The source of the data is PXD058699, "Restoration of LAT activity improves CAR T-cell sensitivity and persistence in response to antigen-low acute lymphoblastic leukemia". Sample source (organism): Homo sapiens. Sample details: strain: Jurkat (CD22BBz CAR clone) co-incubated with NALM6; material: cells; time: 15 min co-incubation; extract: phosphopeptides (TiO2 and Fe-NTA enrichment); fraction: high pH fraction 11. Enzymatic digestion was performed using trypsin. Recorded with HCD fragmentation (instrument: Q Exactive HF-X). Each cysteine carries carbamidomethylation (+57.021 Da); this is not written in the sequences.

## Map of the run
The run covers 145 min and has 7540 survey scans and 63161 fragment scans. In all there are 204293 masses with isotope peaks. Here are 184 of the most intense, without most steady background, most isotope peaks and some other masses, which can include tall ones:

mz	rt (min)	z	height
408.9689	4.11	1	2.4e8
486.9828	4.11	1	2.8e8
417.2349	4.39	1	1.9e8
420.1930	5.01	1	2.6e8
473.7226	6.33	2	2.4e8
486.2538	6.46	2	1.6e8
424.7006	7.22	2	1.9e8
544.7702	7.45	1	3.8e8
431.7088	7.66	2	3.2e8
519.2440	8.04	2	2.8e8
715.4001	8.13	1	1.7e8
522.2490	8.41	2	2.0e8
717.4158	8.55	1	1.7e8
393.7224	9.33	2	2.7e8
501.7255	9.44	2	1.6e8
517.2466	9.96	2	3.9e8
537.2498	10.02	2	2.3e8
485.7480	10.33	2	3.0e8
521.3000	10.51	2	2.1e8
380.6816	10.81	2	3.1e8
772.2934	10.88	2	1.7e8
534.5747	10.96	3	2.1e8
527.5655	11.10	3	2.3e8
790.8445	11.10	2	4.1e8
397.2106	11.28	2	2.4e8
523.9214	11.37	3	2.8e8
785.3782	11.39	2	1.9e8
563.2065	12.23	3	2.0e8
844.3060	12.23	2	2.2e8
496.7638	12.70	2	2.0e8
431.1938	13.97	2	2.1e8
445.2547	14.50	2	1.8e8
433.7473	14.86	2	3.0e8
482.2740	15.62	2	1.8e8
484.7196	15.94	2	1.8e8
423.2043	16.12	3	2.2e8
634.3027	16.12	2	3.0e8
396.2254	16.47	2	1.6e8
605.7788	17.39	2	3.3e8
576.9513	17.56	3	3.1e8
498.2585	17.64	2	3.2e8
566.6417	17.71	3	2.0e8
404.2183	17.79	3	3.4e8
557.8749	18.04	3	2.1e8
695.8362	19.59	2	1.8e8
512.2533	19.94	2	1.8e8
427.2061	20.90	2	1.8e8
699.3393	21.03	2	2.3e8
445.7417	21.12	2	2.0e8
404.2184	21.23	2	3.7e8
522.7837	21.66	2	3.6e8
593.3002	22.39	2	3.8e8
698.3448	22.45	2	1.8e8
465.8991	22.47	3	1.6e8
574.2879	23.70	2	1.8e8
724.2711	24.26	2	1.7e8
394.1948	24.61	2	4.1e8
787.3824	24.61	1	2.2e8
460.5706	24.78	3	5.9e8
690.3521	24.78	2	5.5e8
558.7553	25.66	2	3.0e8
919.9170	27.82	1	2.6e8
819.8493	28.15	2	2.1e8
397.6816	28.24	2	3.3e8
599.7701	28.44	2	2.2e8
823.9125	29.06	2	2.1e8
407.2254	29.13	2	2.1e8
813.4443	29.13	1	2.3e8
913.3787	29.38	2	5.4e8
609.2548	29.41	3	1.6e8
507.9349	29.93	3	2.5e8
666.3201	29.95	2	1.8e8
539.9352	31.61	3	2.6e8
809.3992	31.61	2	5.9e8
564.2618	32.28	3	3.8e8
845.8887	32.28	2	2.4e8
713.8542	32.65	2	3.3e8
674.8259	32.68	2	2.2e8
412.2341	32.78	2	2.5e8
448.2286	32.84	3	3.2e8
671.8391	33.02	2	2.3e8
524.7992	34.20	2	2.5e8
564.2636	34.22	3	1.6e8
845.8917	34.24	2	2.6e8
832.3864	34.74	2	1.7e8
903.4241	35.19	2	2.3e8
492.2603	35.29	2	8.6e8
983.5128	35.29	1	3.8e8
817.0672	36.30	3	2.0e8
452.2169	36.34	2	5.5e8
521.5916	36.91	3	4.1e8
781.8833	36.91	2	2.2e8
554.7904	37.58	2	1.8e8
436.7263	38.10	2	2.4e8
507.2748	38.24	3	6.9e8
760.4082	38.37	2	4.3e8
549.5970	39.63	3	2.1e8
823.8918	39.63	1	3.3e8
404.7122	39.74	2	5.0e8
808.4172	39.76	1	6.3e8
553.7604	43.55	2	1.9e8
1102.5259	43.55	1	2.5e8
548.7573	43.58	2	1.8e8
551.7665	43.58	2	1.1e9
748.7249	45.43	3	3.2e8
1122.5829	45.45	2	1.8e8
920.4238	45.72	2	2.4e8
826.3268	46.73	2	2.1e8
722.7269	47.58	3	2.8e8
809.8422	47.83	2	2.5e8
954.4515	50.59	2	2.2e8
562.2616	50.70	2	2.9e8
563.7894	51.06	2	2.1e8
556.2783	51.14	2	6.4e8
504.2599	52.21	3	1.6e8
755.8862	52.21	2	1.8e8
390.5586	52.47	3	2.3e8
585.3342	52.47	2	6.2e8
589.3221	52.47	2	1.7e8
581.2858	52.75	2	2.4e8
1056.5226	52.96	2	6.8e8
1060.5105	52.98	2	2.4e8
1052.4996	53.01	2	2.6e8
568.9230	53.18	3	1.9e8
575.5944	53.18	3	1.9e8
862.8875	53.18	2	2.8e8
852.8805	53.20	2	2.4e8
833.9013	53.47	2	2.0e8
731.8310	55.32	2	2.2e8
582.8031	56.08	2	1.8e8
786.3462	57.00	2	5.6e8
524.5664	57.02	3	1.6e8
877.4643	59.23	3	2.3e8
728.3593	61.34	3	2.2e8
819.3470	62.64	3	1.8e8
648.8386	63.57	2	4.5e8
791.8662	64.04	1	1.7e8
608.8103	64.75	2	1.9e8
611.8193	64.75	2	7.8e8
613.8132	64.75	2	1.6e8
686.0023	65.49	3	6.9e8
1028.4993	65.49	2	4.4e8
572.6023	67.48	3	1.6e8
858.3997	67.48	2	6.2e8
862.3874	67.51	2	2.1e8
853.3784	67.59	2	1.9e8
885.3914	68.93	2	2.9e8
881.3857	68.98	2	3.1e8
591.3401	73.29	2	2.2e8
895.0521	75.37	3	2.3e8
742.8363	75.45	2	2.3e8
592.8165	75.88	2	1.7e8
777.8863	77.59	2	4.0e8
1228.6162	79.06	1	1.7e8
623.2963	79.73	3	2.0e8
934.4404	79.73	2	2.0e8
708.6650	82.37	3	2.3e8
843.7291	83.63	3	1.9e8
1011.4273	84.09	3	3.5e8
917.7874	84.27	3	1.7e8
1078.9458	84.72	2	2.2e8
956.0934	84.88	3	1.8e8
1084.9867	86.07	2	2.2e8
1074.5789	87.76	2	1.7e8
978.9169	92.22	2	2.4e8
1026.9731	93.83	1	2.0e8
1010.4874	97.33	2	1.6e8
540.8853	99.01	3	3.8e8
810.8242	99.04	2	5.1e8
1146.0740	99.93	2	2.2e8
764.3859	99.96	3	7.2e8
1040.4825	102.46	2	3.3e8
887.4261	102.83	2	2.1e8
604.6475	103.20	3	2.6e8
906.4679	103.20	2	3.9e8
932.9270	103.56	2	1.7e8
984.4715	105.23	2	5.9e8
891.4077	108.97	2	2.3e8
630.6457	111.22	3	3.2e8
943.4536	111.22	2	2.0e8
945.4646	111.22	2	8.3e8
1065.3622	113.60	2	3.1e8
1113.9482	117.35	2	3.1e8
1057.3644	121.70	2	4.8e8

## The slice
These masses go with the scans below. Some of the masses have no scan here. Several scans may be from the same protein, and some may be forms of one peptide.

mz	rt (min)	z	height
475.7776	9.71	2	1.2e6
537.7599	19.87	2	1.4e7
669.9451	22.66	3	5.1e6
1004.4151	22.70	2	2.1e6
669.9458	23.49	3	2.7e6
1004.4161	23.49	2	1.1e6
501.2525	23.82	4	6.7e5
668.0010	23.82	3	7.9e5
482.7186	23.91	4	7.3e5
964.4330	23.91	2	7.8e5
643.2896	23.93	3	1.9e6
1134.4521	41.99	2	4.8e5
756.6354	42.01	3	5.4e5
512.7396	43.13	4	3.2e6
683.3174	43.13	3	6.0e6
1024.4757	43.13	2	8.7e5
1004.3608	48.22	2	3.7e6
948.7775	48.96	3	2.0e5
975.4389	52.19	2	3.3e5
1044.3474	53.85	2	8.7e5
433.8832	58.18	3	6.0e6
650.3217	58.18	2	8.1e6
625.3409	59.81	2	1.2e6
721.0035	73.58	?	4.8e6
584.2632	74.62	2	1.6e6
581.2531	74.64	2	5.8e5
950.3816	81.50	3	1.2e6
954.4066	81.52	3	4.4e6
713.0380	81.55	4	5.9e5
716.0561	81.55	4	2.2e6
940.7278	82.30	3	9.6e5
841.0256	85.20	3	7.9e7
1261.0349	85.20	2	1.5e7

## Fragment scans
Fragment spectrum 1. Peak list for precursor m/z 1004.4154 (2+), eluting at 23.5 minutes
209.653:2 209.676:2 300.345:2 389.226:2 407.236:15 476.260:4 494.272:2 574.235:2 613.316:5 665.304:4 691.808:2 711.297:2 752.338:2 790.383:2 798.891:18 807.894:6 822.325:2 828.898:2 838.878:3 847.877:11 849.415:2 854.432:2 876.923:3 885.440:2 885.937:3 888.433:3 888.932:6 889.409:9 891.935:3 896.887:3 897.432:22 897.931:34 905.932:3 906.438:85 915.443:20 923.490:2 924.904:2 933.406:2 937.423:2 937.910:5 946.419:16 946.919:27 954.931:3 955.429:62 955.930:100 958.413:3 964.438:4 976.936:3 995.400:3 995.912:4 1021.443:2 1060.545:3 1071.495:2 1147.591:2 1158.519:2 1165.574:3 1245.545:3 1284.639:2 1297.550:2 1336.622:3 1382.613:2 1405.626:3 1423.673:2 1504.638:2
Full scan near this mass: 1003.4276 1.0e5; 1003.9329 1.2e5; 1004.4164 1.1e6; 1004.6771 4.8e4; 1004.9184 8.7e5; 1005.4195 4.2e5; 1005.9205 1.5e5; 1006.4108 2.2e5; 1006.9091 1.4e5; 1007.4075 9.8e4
Ions assigned:
y3: 407.236
y4: 574.235
y5: 711.297
y14^2: 896.887
b6: 665.304
b7: 752.338
b8: 889.409
b11: 1297.550
y3-18: 389.226
y4-98: 476.260
y5-98: 613.316
y6-17: 822.325
y8-98: 1021.443
y9-98: 1158.519
y10-98: 1245.545
y11-98: 1382.613
y11-98^2: 691.808
y14-98^2: 847.877
b9-98: 958.413
b10-98: 1071.495
b12-98: 1336.622
parent-98^2: 955.429
parent-18^2: 995.400
parent-17^2: 995.912
parent-98^2 iso1: 955.930
First choice: NTPSQHSHS[Phospho]IQHS[Phospho]PER[Label:13C(6)]
Estimated confidence: 98%
From: Bcl-2-associated transcription factor 1 (BCLAF1, Q9NYF8)

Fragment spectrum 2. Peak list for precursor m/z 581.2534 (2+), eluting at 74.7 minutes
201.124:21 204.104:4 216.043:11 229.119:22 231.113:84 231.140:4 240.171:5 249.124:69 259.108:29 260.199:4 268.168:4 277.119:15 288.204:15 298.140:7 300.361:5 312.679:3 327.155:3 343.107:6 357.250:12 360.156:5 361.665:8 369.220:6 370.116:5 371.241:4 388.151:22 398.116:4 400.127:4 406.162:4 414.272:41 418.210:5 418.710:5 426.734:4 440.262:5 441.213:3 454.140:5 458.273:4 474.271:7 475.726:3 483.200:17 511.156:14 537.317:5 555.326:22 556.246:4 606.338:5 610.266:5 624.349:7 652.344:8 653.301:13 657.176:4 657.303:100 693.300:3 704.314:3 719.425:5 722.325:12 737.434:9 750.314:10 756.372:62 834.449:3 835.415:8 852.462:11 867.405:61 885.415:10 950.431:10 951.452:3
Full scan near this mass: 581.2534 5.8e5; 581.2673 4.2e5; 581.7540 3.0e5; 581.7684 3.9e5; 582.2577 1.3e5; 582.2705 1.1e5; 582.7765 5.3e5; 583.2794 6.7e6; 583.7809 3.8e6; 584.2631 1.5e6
Ions assigned:
y2: 288.204
y4: 556.246
y5: 653.301
y5^2: 327.155
b2: 229.119
y3-98: 371.241
y4-98: 458.273
y5-98: 555.326
y6-98: 722.325
y6-98^2: 361.665
y7-98: 835.415
y7-98^2: 418.210
y8-98: 950.431
y8-98^2: 475.726
a2: 201.124
y7-98^2 iso1: 418.710
First choice: IDIS[Phospho]PST[Phospho]LR
Estimated confidence: 65%
Not ruled out: IDIS[Phospho]PS[Phospho]TLR (30%)
Positional isomers that this scan does not fully resolve.
From: Bcl-2-associated transcription factor 1 (BCLAF1, Q9NYF8)

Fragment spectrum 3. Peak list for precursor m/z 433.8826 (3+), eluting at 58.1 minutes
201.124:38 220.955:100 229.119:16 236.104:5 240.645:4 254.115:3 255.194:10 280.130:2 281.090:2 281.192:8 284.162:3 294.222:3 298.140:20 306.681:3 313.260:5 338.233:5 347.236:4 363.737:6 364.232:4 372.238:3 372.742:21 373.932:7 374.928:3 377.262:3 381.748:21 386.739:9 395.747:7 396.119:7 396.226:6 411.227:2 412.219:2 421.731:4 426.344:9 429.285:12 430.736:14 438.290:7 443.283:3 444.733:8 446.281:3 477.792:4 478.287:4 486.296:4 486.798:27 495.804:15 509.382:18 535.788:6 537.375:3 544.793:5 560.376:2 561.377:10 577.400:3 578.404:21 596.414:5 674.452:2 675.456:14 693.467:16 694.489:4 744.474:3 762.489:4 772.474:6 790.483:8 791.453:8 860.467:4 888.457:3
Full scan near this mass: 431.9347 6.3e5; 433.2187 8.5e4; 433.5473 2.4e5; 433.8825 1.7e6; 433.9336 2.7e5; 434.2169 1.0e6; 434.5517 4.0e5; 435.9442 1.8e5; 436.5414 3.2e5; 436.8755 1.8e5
Ions assigned:
y2: 313.260
y3: 426.344
y6^2: 396.226
b2: 229.119
y4-98: 509.382
y4-98^2: 255.194
y5-98: 596.414
y6-98: 693.467
y6-98^2: 347.236
y7-98: 860.467
y7-98^2: 430.736
y9-98^2: 544.793
b4-98: 411.227
a2: 201.124
internal DIS[Phospho]: 396.119
First choice: IDIS[Phospho]PST[Phospho]LR[Label:13C(6)]K[Label:2H(4)]
Estimated confidence: 95%
From: Bcl-2-associated transcription factor 1 (BCLAF1, Q9NYF8)

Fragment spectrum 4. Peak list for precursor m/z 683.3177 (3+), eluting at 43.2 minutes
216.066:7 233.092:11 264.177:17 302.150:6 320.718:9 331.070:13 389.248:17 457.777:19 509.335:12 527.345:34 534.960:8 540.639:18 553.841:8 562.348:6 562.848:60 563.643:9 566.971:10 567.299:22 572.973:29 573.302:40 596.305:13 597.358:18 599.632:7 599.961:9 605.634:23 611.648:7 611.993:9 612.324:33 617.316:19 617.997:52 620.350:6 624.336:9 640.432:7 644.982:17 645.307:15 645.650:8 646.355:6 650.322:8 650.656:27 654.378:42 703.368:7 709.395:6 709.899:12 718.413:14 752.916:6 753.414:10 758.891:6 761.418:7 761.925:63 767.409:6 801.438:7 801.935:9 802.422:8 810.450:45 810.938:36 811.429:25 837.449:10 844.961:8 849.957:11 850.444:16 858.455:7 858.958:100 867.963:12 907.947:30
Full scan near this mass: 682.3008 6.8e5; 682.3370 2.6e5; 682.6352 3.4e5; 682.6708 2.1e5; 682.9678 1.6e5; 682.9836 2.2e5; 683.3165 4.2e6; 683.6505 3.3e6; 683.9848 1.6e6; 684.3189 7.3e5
Ions assigned:
y4: 527.345
y4^2: 264.177
y5: 640.432
y5^2: 320.718
y6^2: 389.248
y7^2: 457.777
y9^2: 562.848
y11^2: 703.368
b2: 331.070
y4-18: 509.335
y9-18^2: 553.841
y10-98^2: 597.358
y11-98^2: 654.378
y12-98^2: 718.413
y12-17^2: 758.891
y13-98^2: 761.925
y14-98^2: 810.450
y14-18^2: 850.444
b2-98: 233.092
parent-98^3: 650.656
First choice: YS[Phospho]PSQNS[Phospho]PIHHIPSR[Label:13C(6)]R[Label:13C(6)]
Estimated confidence: 95%
From: Bcl-2-associated transcription factor 1 (BCLAF1, Q9NYF8)

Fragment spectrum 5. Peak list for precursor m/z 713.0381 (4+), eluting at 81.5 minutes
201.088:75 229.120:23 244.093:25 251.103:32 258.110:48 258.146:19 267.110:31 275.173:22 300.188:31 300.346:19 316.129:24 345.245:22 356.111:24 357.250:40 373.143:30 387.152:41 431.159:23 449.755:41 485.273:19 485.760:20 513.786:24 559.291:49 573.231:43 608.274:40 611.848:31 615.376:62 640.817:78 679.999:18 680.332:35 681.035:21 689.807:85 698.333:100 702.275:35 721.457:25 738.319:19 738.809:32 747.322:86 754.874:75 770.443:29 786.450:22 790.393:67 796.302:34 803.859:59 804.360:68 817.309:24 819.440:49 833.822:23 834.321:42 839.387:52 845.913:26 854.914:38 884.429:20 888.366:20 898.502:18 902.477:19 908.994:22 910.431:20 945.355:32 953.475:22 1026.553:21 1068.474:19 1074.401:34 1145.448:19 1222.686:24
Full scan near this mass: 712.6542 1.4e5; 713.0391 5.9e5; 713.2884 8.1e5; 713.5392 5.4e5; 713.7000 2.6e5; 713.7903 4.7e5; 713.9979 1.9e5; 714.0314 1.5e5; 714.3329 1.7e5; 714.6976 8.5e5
Ions assigned:
y2: 275.173
y7: 884.429
y12^2: 796.302
y14^2: 888.366
b2: 201.088
b3: 258.110
b4: 387.152
b5: 573.231
b6: 702.275
b7: 817.309
b8: 945.355
b9: 1074.401
b10: 1145.448
y2-17: 258.146
y6-18: 738.319
y7-98: 786.450
y9-98: 1068.474
y10-98^2: 608.274
y11-98^2: 689.807
y12-98^2: 747.322
y13-98^2: 803.859
y14-98^2: 839.387
internal WED: 431.159
y13-98^2 iso1: 804.360
First choice: AEGEWEDQEALDYFS[Phospho]DKES[Phospho]GKQK
Estimated confidence: 98%
From: Bcl-2-associated transcription factor 1 (BCLAF1, Q9NYF8)

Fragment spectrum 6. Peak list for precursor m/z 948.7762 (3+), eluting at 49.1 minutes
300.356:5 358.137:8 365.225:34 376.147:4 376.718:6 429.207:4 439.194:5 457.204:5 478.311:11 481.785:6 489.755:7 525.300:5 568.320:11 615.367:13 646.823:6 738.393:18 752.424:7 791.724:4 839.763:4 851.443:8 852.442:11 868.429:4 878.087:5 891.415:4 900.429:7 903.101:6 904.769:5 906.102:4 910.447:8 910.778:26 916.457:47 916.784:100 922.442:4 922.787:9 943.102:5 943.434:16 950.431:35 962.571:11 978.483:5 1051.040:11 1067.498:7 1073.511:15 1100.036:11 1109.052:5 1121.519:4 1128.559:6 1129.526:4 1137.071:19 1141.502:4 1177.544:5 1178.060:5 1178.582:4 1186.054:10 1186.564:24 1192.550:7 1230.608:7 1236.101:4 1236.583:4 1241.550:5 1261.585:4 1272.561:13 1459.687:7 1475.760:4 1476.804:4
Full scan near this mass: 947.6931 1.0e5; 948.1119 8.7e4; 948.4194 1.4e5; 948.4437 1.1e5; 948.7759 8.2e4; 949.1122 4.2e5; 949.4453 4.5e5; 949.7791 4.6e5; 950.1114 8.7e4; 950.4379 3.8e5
Ions assigned:
y3: 365.225
y4: 478.311
y5: 615.367
y6: 752.424
y6^2: 376.718
y8: 962.571
y8^2: 481.785
y9^2: 525.300
y13: 1475.760
y13^2: 738.393
y19^2: 1100.036
b5: 376.147
y19-98^2: 1051.040
b5-18: 358.137
b6-18: 457.204
parent-17^3: 943.102
First choice: SGSGSVGNGSSR[Label:13C(6)]YS[Phospho]PSQNSPIHHIPSR[Label:13C(6)]
Estimated confidence: 60%
Not ruled out: SGSGSVGNGSS[Phospho]R[Label:13C(6)]YSPSQNSPIHHIPSR[Label:13C(6)] (15%); SGSGSVGNGS[Phospho]SR[Label:13C(6)]YSPSQNSPIHHIPSR[Label:13C(6)] (10%)
Positional isomers that this scan does not fully resolve.
From: Bcl-2-associated transcription factor 1 (BCLAF1, Q9NYF8)

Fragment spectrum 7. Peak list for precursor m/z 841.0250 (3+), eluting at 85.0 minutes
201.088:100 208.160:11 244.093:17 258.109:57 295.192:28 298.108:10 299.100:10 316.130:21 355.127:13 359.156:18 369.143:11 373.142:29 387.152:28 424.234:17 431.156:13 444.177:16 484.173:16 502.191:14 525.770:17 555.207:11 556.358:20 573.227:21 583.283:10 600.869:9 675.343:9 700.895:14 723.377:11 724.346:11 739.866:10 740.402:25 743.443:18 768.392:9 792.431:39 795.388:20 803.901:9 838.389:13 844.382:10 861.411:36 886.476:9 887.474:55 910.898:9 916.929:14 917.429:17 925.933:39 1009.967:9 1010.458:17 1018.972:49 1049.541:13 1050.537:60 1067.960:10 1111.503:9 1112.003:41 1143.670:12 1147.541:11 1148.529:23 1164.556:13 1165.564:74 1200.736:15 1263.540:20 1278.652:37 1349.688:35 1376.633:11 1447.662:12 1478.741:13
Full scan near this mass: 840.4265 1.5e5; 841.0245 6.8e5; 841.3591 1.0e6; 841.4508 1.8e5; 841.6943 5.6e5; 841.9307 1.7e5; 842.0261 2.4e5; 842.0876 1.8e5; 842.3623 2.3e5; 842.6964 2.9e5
Compared with scan 5, this peptide measures about 328.07 Da lighter. The peaks in common include scan 5's b2, b3, b4 and b5. Moved by the same mass: that scan's y7 to 556.358 (y5 here).
Ions assigned:
y2: 208.160
y3: 295.192
y4: 424.234
y5: 556.358
y10: 1263.540
y11: 1376.633
y12: 1447.662
y17^2: 1067.960
b2: 201.088
b3: 258.109
b4: 387.152
b5: 573.227
y7-98: 740.402
y8-98: 887.474
y9-98: 1050.537
y9-98^2: 525.770
y10-98: 1165.564
y10-98^2: 583.283
y11-98: 1278.652
y12-98: 1349.688
y12-98^2: 675.343
y13-98^2: 739.866
y14-98^2: 803.901
y15-98^2: 861.411
y16-98^2: 925.933
y17-98^2: 1018.972
y19-98^2: 1112.003
b4-18: 369.143
a4: 359.156
internal DQ: 244.093
internal EW: 316.130
internal WED: 431.156
internal DQEA: 444.177
internal EGEW: 502.191
First choice: AEGEWEDQEALDYFS[Phospho]DK[Label:2H(4)]ESGK[Label:2H(4)]
Estimated confidence: 99%
From: Bcl-2-associated transcription factor 1 (BCLAF1, Q9NYF8)

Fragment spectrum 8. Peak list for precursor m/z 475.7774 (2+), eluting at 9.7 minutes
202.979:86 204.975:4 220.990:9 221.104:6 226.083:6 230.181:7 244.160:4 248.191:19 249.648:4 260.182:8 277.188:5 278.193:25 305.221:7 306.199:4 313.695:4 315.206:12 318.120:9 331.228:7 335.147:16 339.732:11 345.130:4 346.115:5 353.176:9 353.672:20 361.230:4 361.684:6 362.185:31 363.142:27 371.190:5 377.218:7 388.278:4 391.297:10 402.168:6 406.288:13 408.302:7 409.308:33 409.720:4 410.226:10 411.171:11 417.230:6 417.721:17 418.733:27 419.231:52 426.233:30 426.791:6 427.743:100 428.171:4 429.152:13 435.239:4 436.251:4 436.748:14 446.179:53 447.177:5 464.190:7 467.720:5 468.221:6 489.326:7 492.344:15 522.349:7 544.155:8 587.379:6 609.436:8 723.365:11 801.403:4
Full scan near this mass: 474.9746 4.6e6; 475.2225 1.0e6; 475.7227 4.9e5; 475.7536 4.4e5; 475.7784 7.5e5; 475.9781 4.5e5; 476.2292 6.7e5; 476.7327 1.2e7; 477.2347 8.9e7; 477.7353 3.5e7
Ions assigned: none
First choice: unidentified

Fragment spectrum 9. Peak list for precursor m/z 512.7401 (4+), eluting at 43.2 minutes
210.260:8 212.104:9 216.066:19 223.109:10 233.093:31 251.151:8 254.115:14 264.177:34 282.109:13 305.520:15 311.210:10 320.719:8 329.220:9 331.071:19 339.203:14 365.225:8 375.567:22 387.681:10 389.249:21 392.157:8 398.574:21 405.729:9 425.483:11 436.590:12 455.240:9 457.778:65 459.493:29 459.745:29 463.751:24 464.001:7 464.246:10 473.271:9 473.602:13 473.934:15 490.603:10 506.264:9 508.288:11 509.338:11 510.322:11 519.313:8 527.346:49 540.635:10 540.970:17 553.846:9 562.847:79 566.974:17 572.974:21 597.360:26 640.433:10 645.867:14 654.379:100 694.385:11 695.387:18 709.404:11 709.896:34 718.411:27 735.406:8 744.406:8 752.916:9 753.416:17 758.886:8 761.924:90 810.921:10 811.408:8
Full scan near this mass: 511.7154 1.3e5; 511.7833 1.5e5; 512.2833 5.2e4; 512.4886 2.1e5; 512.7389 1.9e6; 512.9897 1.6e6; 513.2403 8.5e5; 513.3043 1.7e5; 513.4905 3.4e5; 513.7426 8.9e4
Same neutral mass as scan 4, in a different charge state and at about the same time. Recurring here: that scan's b2, y4, y4^2, y5, y5^2, y6^2, y7^2 and y9^2.
Ions assigned:
y4: 527.346
y4^2: 264.177
y5: 640.433
y5^2: 320.719
y6^2: 389.249
y7^2: 457.778
y7^3: 305.520
y9^2: 562.847
y9^3: 375.567
y13^2: 810.921
b2: 331.071
y4-18: 509.338
y4-17: 510.322
y9-18^2: 553.846
y10-98^2: 597.360
y11-98^2: 654.379
y12-98^2: 718.411
y12-17^2: 758.886
y13-98^2: 761.924
b2-98: 233.093
internal IH: 251.151
First choice: YS[Phospho]PSQNS[Phospho]PIHHIPSR[Label:13C(6)]R[Label:13C(6)]
Estimated confidence: 85%
Not ruled out: Y[Phospho]SPSQNS[Phospho]PIHHIPSR[Label:13C(6)]R[Label:13C(6)] (15%)
Positional isomers that this scan does not fully resolve.
From: Bcl-2-associated transcription factor 1 (BCLAF1, Q9NYF8)

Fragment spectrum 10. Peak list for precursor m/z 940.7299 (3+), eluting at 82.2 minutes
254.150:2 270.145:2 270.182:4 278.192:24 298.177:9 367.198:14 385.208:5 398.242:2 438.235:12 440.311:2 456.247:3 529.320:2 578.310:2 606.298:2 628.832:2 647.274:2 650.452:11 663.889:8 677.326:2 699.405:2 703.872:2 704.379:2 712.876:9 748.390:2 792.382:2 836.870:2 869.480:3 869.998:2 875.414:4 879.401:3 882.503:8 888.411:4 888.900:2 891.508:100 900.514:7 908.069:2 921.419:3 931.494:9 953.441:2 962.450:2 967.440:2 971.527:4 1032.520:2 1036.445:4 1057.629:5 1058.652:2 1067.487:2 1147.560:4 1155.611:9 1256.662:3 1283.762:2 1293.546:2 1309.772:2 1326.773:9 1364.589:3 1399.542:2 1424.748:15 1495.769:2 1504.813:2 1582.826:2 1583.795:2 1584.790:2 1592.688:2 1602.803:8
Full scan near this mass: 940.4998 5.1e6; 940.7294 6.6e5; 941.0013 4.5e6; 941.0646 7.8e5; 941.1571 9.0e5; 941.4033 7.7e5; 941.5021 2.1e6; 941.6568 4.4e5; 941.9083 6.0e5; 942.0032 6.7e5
Ions assigned:
b6: 606.298
b7: 792.382
b8: 921.419
b9: 1036.445
b11: 1293.546
b11^2: 647.274
b12: 1364.589
b14: 1592.688
y8-98: 967.440
parent-98^3: 908.069
First choice: GR[Label:13C(6)]AEGEWEDQEALDYFS[Phospho]DK[Label:2H(4)]ES[Phospho]GK[Label:2H(4)]
Estimated confidence: 75%
Not ruled out: none of these (25%)
From: Bcl-2-associated transcription factor 1 (BCLAF1, Q9NYF8), if the peptide is right

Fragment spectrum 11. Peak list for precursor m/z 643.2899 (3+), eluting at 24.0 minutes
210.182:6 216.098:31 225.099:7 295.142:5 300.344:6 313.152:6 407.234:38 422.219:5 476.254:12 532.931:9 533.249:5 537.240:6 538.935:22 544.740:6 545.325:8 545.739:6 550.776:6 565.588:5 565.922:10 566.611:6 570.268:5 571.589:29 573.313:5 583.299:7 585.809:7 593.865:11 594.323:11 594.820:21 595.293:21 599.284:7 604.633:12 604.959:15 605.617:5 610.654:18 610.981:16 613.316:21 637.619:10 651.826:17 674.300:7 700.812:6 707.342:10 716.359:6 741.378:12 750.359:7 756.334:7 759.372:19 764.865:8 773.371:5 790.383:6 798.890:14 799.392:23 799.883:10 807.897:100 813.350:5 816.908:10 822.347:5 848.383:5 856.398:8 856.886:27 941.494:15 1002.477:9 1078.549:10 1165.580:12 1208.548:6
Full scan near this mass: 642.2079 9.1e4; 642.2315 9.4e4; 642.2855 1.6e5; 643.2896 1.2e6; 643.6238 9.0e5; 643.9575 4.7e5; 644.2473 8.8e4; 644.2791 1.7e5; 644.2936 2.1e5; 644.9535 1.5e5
Ions assigned:
y3: 407.234
y11^2: 700.812
y14^2: 856.886
y14^3: 571.589
b2: 216.098
b3: 313.152
y4-98: 476.254
y5-98: 613.316
y6-98: 741.378
y8-98: 941.494
y9-98: 1078.549
y10-98: 1165.580
y10-98^2: 583.299
y11-98^2: 651.826
y12-17^2: 756.334
y13-98^2: 759.372
y14-98^2: 807.897
b3-18: 295.142
parent-17^3: 637.619
internal HS: 225.099
internal PSQHS: 537.240
internal PSQHSH: 674.300
First choice: NTPSQHSHSIQHS[Phospho]PER[Label:13C(6)]
Estimated confidence: 99%
From: Bcl-2-associated transcription factor 1 (BCLAF1, Q9NYF8)

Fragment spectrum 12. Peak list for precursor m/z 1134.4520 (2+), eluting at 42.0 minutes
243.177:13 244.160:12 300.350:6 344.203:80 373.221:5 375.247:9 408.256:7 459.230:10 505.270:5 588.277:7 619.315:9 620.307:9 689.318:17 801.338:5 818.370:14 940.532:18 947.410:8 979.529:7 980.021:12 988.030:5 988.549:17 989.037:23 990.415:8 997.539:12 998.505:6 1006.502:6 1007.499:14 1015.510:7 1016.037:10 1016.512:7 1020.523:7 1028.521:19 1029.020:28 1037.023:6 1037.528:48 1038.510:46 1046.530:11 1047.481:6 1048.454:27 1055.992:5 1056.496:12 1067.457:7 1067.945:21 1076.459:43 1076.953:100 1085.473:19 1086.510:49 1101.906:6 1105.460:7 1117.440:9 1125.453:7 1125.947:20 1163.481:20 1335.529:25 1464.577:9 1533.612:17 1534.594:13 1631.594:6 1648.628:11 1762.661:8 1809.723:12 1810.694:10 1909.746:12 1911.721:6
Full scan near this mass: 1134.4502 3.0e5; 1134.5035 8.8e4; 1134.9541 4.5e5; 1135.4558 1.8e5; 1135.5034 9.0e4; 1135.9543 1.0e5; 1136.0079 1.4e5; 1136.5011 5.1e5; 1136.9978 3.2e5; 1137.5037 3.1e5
Ions assigned:
y2: 344.203
y3: 459.230
y4: 588.277
y5: 689.318
y6: 818.370
y7: 947.410
y8: 1048.454
y9: 1163.481
y11: 1335.529
y12: 1464.577
y13: 1631.594
b3: 408.256
y6-17: 801.338
y13-98: 1533.612
y14-98: 1648.628
y15-98: 1762.661
y16-98: 1909.746
b2-18: 243.177
b2-17: 244.160
b4-17: 505.270
b5-18: 619.315
b5-17: 620.307
parent-98^2: 1085.473
parent-18^2: 1125.453
parent-17^2: 1125.947
First choice: QK[Label:2H(4)]FNDS[Phospho]EGDDTEETEDYR[Label:13C(6)]
Estimated confidence: 99%
From: Bcl-2-associated transcription factor 1 (BCLAF1, Q9NYF8)

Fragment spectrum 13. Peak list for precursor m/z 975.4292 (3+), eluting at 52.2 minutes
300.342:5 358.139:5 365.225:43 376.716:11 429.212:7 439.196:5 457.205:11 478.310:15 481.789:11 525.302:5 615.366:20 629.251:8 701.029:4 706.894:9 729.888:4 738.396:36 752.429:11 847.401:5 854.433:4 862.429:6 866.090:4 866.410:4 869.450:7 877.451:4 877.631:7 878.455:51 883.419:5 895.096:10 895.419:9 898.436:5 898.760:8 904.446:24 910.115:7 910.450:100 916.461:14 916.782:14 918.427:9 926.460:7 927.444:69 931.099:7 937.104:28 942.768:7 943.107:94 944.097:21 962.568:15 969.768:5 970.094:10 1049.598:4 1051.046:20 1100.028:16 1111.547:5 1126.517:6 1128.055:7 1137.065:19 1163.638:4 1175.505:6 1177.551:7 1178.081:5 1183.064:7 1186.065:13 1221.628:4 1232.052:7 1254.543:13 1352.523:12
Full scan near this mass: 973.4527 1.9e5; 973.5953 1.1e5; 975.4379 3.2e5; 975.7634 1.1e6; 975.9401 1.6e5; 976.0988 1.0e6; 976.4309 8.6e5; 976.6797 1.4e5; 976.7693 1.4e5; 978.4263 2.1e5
Ions assigned:
y3: 365.225
y4: 478.310
y5: 615.366
y6: 752.429
y6^2: 376.716
y8: 962.568
y8^2: 481.789
y9: 1049.598
y9^2: 525.302
y10: 1163.638
y13^2: 738.396
y19^2: 1100.028
y13-17^2: 729.888
y15-98^2: 854.433
y19-98^2: 1051.046
b5-98: 358.139
b6-98: 457.205
parent-98^3: 942.768
parent-17^3: 969.768
parent-17^3 iso1: 970.094
First choice: SGSGS[Phospho]VGNGSSR[Label:13C(6)]YS[Phospho]PSQNSPIHHIPSR[Label:13C(6)]
Estimated confidence: 30%
Not ruled out: SGS[Phospho]GSVGNGSSR[Label:13C(6)]YS[Phospho]PSQNSPIHHIPSR[Label:13C(6)] (20%); S[Phospho]GSGSVGNGSSR[Label:13C(6)]YS[Phospho]PSQNSPIHHIPSR[Label:13C(6)] (15%); none of these (35%)
Positional isomers that this scan does not fully resolve.
From: Bcl-2-associated transcription factor 1 (BCLAF1, Q9NYF8), if the peptide is right

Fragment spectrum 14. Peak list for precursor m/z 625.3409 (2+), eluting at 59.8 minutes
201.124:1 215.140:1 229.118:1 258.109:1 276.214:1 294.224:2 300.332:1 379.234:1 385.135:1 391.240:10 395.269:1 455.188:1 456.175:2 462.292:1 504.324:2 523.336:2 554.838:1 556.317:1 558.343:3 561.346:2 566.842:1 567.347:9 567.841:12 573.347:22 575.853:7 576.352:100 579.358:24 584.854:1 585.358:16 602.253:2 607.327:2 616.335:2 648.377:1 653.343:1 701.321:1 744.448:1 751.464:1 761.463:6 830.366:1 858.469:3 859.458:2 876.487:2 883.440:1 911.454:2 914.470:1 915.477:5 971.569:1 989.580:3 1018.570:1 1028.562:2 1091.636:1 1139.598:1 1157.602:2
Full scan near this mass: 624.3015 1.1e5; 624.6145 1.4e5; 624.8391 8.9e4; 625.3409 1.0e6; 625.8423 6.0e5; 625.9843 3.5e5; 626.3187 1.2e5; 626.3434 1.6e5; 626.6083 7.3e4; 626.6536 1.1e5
Ions assigned:
y2: 294.224
y3: 395.269
y5: 579.358
b2: 276.214
b3: 391.240
b4: 504.324
y5-18: 561.346
y6-98: 648.377
y7-98: 761.463
y8-98: 876.487
y9-98: 989.580
b5-98: 573.347
b9-98: 971.569
parent-98^2: 576.352
parent-18^2: 616.335
internal ID-28: 201.124
internal TL: 215.140
internal ID: 229.118
First choice: R[Label:13C(6)]IDIS[Phospho]PSTLR[Label:13C(6)]
Estimated confidence: 99%
From: Bcl-2-associated transcription factor 1 (BCLAF1, Q9NYF8)

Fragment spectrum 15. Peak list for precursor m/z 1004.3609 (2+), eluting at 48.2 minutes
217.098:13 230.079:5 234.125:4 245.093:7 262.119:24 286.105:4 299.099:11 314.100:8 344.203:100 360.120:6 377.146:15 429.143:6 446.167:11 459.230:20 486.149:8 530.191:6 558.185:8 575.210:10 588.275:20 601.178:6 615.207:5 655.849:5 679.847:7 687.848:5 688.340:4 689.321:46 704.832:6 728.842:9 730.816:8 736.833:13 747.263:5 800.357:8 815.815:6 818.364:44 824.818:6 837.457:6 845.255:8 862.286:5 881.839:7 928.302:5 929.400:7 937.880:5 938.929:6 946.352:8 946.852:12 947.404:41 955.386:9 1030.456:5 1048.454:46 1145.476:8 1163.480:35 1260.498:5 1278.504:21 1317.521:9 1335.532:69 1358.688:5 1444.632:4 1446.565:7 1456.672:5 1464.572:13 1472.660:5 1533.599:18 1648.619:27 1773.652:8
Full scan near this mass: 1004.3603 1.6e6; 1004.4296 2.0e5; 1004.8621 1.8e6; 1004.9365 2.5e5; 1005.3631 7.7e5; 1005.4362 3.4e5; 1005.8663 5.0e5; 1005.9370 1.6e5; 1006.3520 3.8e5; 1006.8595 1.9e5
Against scan 12, the neutral mass is about 260.18 Da lighter. Shared peaks include scan 12's y4, y5, y6, y7, y8, y9, y11 and y12.
Ions assigned:
y2: 344.203
y3: 459.230
y4: 588.275
y5: 689.321
y6: 818.364
y7: 947.404
y8: 1048.454
y9: 1163.480
y10: 1278.504
y11: 1335.532
y12: 1464.572
b2: 262.119
b3: 377.146
y6-18: 800.357
y7-18: 929.400
y9-18: 1145.476
y10-18: 1260.498
y11-18: 1317.521
y12-18: 1446.565
y13-98: 1533.599
y14-98: 1648.619
y14-98^2: 824.818
y15-98^2: 881.839
b2-17: 245.093
b3-17: 360.120
b4-98: 446.167
b5-98: 575.210
b7-98: 747.263
b8-98: 862.286
a2: 234.125
internal ND: 230.079
First choice: FNDS[Phospho]EGDDTEETEDYR[Label:13C(6)]
Estimated confidence: 99%
From: Bcl-2-associated transcription factor 1 (BCLAF1, Q9NYF8)

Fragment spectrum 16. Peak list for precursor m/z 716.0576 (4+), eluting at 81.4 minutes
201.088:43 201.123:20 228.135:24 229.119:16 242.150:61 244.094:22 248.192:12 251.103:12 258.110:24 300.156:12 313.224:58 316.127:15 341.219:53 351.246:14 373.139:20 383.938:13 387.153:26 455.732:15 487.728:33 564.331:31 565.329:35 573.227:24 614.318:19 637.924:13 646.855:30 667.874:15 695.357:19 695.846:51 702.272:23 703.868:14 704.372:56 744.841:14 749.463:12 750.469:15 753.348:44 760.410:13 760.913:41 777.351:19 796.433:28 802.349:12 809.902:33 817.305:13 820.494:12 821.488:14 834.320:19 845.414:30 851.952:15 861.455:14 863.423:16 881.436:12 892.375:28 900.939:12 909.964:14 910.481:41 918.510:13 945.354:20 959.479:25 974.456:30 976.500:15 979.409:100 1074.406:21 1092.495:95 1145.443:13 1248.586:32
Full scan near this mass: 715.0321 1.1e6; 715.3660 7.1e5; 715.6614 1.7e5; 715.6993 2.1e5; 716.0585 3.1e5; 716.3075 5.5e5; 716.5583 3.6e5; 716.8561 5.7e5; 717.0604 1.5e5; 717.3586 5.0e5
Relative to scan 5, the neutral mass is about 12.08 Da heavier. The peaks in common include scan 5's b2, b3, b4, b6, b7, b8, b9 and b10. Moved by the same mass, divided by the ion's charge: scan 5's y12^2 to 802.349.
Ions assigned:
y11^2: 744.841
y12^2: 802.349
b2: 201.088
b3: 258.110
b4: 387.153
b6: 702.272
b7: 817.305
b8: 945.354
b9: 1074.406
b10: 1145.443
y10-98^2: 614.318
y11-98^2: 695.846
y13-98^2: 809.902
y14-98^2: 845.414
internal ALD: 300.156
internal EDQ: 373.139
First choice: AEGEWEDQEALDYFS[Phospho]DK[Label:2H(4)]ES[Phospho]GK[Label:2H(4)]QK[Label:2H(4)]
Estimated confidence: 90%
Not ruled out: AEGEWEDQEALDY[Phospho]FSDK[Label:2H(4)]ES[Phospho]GK[Label:2H(4)]QK[Label:2H(4)] (5%)
Positional isomers that this scan does not fully resolve.
From: Bcl-2-associated transcription factor 1 (BCLAF1, Q9NYF8)

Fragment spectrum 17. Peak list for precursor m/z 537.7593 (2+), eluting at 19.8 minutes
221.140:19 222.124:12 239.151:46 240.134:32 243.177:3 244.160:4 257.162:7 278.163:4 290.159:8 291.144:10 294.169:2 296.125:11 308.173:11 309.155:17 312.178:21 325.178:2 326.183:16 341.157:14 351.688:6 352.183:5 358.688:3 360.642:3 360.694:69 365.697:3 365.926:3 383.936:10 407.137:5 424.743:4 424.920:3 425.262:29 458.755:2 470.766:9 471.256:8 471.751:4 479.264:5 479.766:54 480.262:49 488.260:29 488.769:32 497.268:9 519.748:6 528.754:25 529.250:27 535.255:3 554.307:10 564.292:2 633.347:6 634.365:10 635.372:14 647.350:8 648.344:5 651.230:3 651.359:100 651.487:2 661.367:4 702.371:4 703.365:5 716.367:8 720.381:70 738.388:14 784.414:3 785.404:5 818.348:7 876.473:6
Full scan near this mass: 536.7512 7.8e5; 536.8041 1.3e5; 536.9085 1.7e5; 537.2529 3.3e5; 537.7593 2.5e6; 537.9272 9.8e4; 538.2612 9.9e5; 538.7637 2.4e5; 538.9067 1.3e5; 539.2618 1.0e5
Ions assigned:
y2: 312.178
y3: 425.262
y4: 554.307
y5: 651.359
y5^2: 326.183
y6: 818.348
b2: 257.162
y2-18: 294.169
y5-18: 633.347
y6-98: 720.381
y6-98^2: 360.694
y7-98^2: 424.743
b2-18: 239.151
b2-17: 240.134
b3-17: 407.137
parent-98^2: 488.769
parent-18^2: 528.754
parent-17^2: 529.250
First choice: QKS[Phospho]PEIHR
Estimated confidence: 99%
From: Bcl-2-associated transcription factor 1 (BCLAF1, Q9NYF8)

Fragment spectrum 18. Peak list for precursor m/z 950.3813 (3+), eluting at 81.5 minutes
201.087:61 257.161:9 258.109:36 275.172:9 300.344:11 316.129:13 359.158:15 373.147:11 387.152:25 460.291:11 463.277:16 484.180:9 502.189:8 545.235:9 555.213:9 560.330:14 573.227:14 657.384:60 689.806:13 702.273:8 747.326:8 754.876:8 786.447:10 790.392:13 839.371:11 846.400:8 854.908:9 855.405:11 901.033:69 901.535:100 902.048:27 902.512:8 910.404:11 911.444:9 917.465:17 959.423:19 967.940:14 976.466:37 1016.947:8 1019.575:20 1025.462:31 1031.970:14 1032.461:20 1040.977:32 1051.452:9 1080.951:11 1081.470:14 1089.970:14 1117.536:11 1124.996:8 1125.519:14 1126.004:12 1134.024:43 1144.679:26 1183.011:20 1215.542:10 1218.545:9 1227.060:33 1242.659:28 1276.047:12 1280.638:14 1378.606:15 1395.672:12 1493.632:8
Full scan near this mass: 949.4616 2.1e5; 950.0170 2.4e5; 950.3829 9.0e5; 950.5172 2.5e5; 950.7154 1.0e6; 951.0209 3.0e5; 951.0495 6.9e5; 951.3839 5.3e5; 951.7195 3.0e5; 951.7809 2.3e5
Same neutral mass as scan 5, in a different charge state and at about the same time. The peaks in common include scan 5's b2, b3, b4, b5, b6 and y2.
Ions assigned:
y2: 275.172
y4: 460.291
b2: 201.087
b3: 258.109
b4: 387.152
b5: 573.227
b6: 702.273
y2-18: 257.161
y7-98: 786.447
y10-98: 1215.542
y11-98: 1378.606
y11-98^2: 689.806
y12-98: 1493.632
y12-98^2: 747.326
y16-98^2: 967.940
y18-98^2: 1089.970
y19-98^2: 1183.011
y21-98^2: 1276.047
a4: 359.158
a5: 545.235
First choice: AEGEWEDQEALDYFS[Phospho]DKES[Phospho]GKQK
Estimated confidence: 95%
From: Bcl-2-associated transcription factor 1 (BCLAF1, Q9NYF8)

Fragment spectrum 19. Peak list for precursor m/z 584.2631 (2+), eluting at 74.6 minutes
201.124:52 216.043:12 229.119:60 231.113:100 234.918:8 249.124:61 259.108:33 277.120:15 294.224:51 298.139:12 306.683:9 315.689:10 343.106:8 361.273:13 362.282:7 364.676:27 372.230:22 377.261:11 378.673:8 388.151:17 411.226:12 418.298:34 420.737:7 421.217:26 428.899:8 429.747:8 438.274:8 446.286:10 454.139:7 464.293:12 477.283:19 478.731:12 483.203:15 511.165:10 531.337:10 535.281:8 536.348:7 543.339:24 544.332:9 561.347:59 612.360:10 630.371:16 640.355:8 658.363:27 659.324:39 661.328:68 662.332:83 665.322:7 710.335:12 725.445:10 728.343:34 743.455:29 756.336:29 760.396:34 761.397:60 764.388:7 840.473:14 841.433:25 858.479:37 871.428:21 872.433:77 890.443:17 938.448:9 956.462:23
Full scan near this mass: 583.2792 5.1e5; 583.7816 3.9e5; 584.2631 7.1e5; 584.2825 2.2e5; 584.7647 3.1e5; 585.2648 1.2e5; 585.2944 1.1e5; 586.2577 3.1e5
Ions assigned:
y2: 294.224
y5: 659.324
b2: 229.119
y3-98: 377.261
y4-98: 464.293
y5-98: 561.347
y6-98: 728.343
y6-98^2: 364.676
y7-98: 841.433
y7-98^2: 421.217
y8-98: 956.462
y8-98^2: 478.731
b4-98: 411.226
a2: 201.124
parent-98^2: 535.281
First choice: IDIS[Phospho]PST[Phospho]LR[Label:13C(6)]
Estimated confidence: 90%
Not ruled out: IDIS[Phospho]PS[Phospho]TLR[Label:13C(6)] (5%)
Positional isomers that this scan does not fully resolve.
From: Bcl-2-associated transcription factor 1 (BCLAF1, Q9NYF8)

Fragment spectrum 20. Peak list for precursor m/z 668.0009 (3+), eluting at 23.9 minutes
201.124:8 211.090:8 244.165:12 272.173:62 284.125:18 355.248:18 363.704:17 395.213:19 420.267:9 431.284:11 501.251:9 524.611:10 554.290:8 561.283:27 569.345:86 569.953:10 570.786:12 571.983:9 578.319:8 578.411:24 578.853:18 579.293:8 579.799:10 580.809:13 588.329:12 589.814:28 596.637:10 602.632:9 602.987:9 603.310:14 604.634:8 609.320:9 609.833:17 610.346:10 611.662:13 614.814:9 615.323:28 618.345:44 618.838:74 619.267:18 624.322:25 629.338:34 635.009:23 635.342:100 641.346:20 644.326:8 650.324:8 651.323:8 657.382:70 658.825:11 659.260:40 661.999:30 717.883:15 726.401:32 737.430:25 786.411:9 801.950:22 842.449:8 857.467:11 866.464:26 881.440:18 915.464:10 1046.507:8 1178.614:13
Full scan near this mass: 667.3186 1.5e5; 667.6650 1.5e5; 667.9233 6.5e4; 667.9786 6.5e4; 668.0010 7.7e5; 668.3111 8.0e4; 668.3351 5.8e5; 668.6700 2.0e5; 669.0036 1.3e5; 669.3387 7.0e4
Ions assigned:
y3: 431.284
y5: 657.382
y11^2: 717.883
y12^2: 786.411
y14^2: 915.464
y15^3: 644.326
b9: 1046.507
b10: 1178.614
b10^2: 589.814
y6-98: 726.401
y6-98^2: 363.704
y9-17^2: 615.323
y12-98^2: 737.430
y13-98^2: 801.950
y14-98^2: 866.464
b3-18: 284.125
b10-18^2: 580.809
b11-98^2: 624.322
parent-98^3: 635.342
parent-18^3: 661.999
First choice: ATEEHSTR[Label:13C(6)]QK[Label:2H(4)]S[Phospho]PEIHR[Label:13C(6)]
Estimated confidence: 99%
From: Bcl-2-associated transcription factor 1 (BCLAF1, Q9NYF8)

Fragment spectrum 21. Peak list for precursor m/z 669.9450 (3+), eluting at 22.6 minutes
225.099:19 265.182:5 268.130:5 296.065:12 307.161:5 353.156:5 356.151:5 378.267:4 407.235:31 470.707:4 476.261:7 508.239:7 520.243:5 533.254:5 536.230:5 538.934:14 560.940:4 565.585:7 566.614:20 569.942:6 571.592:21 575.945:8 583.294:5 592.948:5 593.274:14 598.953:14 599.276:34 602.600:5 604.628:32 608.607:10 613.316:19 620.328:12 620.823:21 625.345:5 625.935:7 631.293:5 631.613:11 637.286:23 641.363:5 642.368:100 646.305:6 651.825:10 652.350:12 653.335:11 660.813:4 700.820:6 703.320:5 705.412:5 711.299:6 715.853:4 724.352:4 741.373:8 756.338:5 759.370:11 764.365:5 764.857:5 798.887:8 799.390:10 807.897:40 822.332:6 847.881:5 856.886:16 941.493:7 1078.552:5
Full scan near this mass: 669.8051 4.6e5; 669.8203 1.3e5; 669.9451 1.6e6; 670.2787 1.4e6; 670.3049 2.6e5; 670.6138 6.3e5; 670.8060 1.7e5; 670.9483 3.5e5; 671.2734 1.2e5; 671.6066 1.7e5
Against scan 11, the neutral mass is about 79.97 Da heavier. The peaks in common include scan 11's y3, y11^2, y14^2 and y14^3. Shifted by that mass: scan 11's b2 to 296.065.
Ions assigned:
y3: 407.235
y5: 711.299
y5^2: 356.151
y8^2: 520.243
y11^2: 700.820
y12^2: 764.857
y14^2: 856.886
y14^3: 571.592
b2: 296.065
y4-98: 476.261
y5-98: 613.316
y5-98^2: 307.161
y6-98: 741.373
y6-17: 822.332
y8-98: 941.493
y9-98: 1078.552
y10-98^2: 583.294
y11-98^2: 651.825
y12-98^2: 715.853
y12-17^2: 756.338
y13-98^2: 759.370
y14-98^2: 807.897
y14-18^2: 847.881
parent-98^3: 637.286
internal SQH: 353.156
First choice: NT[Phospho]PSQHSHSIQHS[Phospho]PER[Label:13C(6)]
Estimated confidence: 99%
From: Bcl-2-associated transcription factor 1 (BCLAF1, Q9NYF8)

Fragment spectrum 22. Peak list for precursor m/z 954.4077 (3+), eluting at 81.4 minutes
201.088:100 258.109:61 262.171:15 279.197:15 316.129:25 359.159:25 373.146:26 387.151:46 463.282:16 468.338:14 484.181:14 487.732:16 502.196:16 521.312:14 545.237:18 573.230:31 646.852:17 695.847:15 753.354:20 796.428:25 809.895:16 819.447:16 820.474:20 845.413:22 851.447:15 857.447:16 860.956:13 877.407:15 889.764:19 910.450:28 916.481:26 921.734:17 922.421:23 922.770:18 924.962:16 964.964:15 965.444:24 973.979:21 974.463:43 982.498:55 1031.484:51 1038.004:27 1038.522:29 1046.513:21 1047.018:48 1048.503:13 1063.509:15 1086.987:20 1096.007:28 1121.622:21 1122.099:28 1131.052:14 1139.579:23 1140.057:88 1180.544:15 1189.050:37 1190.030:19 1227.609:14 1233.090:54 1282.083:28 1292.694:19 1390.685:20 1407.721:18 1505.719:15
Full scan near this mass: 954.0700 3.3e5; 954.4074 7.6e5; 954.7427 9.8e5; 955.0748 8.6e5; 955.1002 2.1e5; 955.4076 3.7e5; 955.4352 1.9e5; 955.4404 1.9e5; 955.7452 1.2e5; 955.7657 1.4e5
The same neutral mass as scan 16, in a different charge state and at about the same time. Shared peaks include scan 16's b2, b3 and b4.
Ions assigned:
y2: 279.197
y4: 468.338
b2: 201.088
b3: 258.109
b4: 387.151
b5: 573.230
y2-17: 262.171
y10-98: 1227.609
y11-98: 1390.685
y11-98^2: 695.847
y12-98: 1505.719
y12-98^2: 753.354
y13-98^2: 809.895
y14-98^2: 845.413
y17-98^2: 1031.484
y18-98^2: 1096.007
y19-98^2: 1189.050
y21-98^2: 1282.083
a4: 359.159
a5: 545.237
internal EGEW: 502.196
First choice: AEGEWEDQEALDYFS[Phospho]DK[Label:2H(4)]ES[Phospho]GK[Label:2H(4)]QK[Label:2H(4)]
Estimated confidence: 90%
Not ruled out: AEGEWEDQEALDY[Phospho]FSDK[Label:2H(4)]ES[Phospho]GK[Label:2H(4)]QK[Label:2H(4)] (5%)
Positional isomers that this scan does not fully resolve.
From: Bcl-2-associated transcription factor 1 (BCLAF1, Q9NYF8)

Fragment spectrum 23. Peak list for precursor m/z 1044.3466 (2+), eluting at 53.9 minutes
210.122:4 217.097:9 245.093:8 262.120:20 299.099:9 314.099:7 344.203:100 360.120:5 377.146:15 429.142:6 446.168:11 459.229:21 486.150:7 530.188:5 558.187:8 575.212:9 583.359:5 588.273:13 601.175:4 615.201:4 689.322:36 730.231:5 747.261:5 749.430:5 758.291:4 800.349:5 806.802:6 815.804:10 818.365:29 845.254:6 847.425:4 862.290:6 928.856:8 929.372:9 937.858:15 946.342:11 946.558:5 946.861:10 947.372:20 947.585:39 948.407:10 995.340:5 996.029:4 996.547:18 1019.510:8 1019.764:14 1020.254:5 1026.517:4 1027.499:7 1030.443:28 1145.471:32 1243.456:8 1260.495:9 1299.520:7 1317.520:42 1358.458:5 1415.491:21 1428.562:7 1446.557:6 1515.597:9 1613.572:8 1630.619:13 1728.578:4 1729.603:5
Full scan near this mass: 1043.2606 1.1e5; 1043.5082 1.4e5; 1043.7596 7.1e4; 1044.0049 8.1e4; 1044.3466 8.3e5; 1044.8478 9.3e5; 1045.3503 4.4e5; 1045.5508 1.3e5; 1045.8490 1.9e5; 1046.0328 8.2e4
Relative to scan 15, this peptide measures about 79.97 Da heavier. Shared peaks include that scan's b2, b3, y2, y3, y4, y5 and y6. Shifted by that mass: scan 15's y9 to 1243.456, y11 to 1415.491.
Ions assigned:
y2: 344.203
y3: 459.229
y4: 588.273
y5: 689.322
y6: 818.365
y9: 1243.456
y11: 1415.491
b2: 262.120
b3: 377.146
y6-18: 800.349
y8-98: 1030.443
y9-98: 1145.471
y10-98: 1260.495
y11-98: 1317.520
y12-98: 1446.557
y13-98: 1613.572
y14-98: 1728.578
b2-17: 245.093
b3-17: 360.120
b4-98: 446.168
b5-98: 575.212
b7-98: 747.261
b8-98: 862.290
First choice: FNDS[Phospho]EGDDT[Phospho]EETEDYR[Label:13C(6)]
Estimated confidence: 99%
From: Bcl-2-associated transcription factor 1 (BCLAF1, Q9NYF8)

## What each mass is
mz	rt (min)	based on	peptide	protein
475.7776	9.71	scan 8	unlabelled	-
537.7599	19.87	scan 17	QKS[Phospho]PEIHR	BCLAF1
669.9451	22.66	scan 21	NT[Phospho]PSQHSHSIQHS[Phospho]PER[Label:13C(6)]	BCLAF1
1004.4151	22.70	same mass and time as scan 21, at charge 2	NT[Phospho]PSQHSHSIQHS[Phospho]PER[Label:13C(6)]	BCLAF1
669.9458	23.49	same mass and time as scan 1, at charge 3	NTPSQHSHS[Phospho]IQHS[Phospho]PER[Label:13C(6)]	BCLAF1
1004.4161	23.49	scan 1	NTPSQHSHS[Phospho]IQHS[Phospho]PER[Label:13C(6)]	BCLAF1
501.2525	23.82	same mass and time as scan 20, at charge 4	ATEEHSTR[Label:13C(6)]QK[Label:2H(4)]S[Phospho]PEIHR[Label:13C(6)]	BCLAF1
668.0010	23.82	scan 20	ATEEHSTR[Label:13C(6)]QK[Label:2H(4)]S[Phospho]PEIHR[Label:13C(6)]	BCLAF1
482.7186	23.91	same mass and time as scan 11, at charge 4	NTPSQHSHSIQHS[Phospho]PER[Label:13C(6)]	BCLAF1
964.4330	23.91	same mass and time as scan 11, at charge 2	NTPSQHSHSIQHS[Phospho]PER[Label:13C(6)]	BCLAF1
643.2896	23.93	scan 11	NTPSQHSHSIQHS[Phospho]PER[Label:13C(6)]	BCLAF1
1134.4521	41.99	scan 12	QK[Label:2H(4)]FNDS[Phospho]EGDDTEETEDYR[Label:13C(6)]	BCLAF1
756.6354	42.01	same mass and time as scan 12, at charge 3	QK[Label:2H(4)]FNDS[Phospho]EGDDTEETEDYR[Label:13C(6)]	BCLAF1
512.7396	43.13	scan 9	YS[Phospho]PSQNS[Phospho]PIHHIPSR[Label:13C(6)]R[Label:13C(6)] (site uncertain)	BCLAF1
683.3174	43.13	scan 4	YS[Phospho]PSQNS[Phospho]PIHHIPSR[Label:13C(6)]R[Label:13C(6)]	BCLAF1
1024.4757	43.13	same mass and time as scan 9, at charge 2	YS[Phospho]PSQNS[Phospho]PIHHIPSR[Label:13C(6)]R[Label:13C(6)] (site uncertain)	BCLAF1
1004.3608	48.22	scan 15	FNDS[Phospho]EGDDTEETEDYR[Label:13C(6)]	BCLAF1
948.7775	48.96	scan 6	SGSGSVGNGSSR[Label:13C(6)]YS[Phospho]PSQNSPIHHIPSR[Label:13C(6)] (site uncertain)	BCLAF1
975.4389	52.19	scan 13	SGSGS[Phospho]VGNGSSR[Label:13C(6)]YS[Phospho]PSQNSPIHHIPSR[Label:13C(6)] (only a guess)	BCLAF1, if the peptide is right
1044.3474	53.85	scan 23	FNDS[Phospho]EGDDT[Phospho]EETEDYR[Label:13C(6)]	BCLAF1
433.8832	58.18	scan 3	IDIS[Phospho]PST[Phospho]LR[Label:13C(6)]K[Label:2H(4)]	BCLAF1
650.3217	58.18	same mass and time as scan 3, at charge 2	IDIS[Phospho]PST[Phospho]LR[Label:13C(6)]K[Label:2H(4)]	BCLAF1
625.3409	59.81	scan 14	R[Label:13C(6)]IDIS[Phospho]PSTLR[Label:13C(6)]	BCLAF1
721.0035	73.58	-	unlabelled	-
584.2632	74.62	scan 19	IDIS[Phospho]PST[Phospho]LR[Label:13C(6)] (site uncertain)	BCLAF1
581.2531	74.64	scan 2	IDIS[Phospho]PST[Phospho]LR (site uncertain)	BCLAF1
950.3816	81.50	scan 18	AEGEWEDQEALDYFS[Phospho]DKES[Phospho]GKQK	BCLAF1
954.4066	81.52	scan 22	AEGEWEDQEALDYFS[Phospho]DK[Label:2H(4)]ES[Phospho]GK[Label:2H(4)]QK[Label:2H(4)] (site uncertain)	BCLAF1
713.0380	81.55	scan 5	AEGEWEDQEALDYFS[Phospho]DKES[Phospho]GKQK	BCLAF1
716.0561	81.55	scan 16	AEGEWEDQEALDYFS[Phospho]DK[Label:2H(4)]ES[Phospho]GK[Label:2H(4)]QK[Label:2H(4)] (site uncertain)	BCLAF1
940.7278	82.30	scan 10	GR[Label:13C(6)]AEGEWEDQEALDYFS[Phospho]DK[Label:2H(4)]ES[Phospho]GK[Label:2H(4)] (uncertain)	BCLAF1, if the peptide is right
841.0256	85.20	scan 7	AEGEWEDQEALDYFS[Phospho]DK[Label:2H(4)]ESGK[Label:2H(4)]	BCLAF1
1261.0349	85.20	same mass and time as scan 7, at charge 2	AEGEWEDQEALDYFS[Phospho]DK[Label:2H(4)]ESGK[Label:2H(4)]	BCLAF1

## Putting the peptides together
- Scans 1, 2, 3, 4, 5, 6, 7, 9, 11, 12, 14, 15, 16, 17, 18, 19, 20, 21, 22 and 23: 12 peptides of Bcl-2-associated transcription factor 1 (BCLAF1, Q9NYF8). These scans cover residues 256-299, 371-409 and 638-664 of its 920 residues. Scans 10 and 13 may belong here too.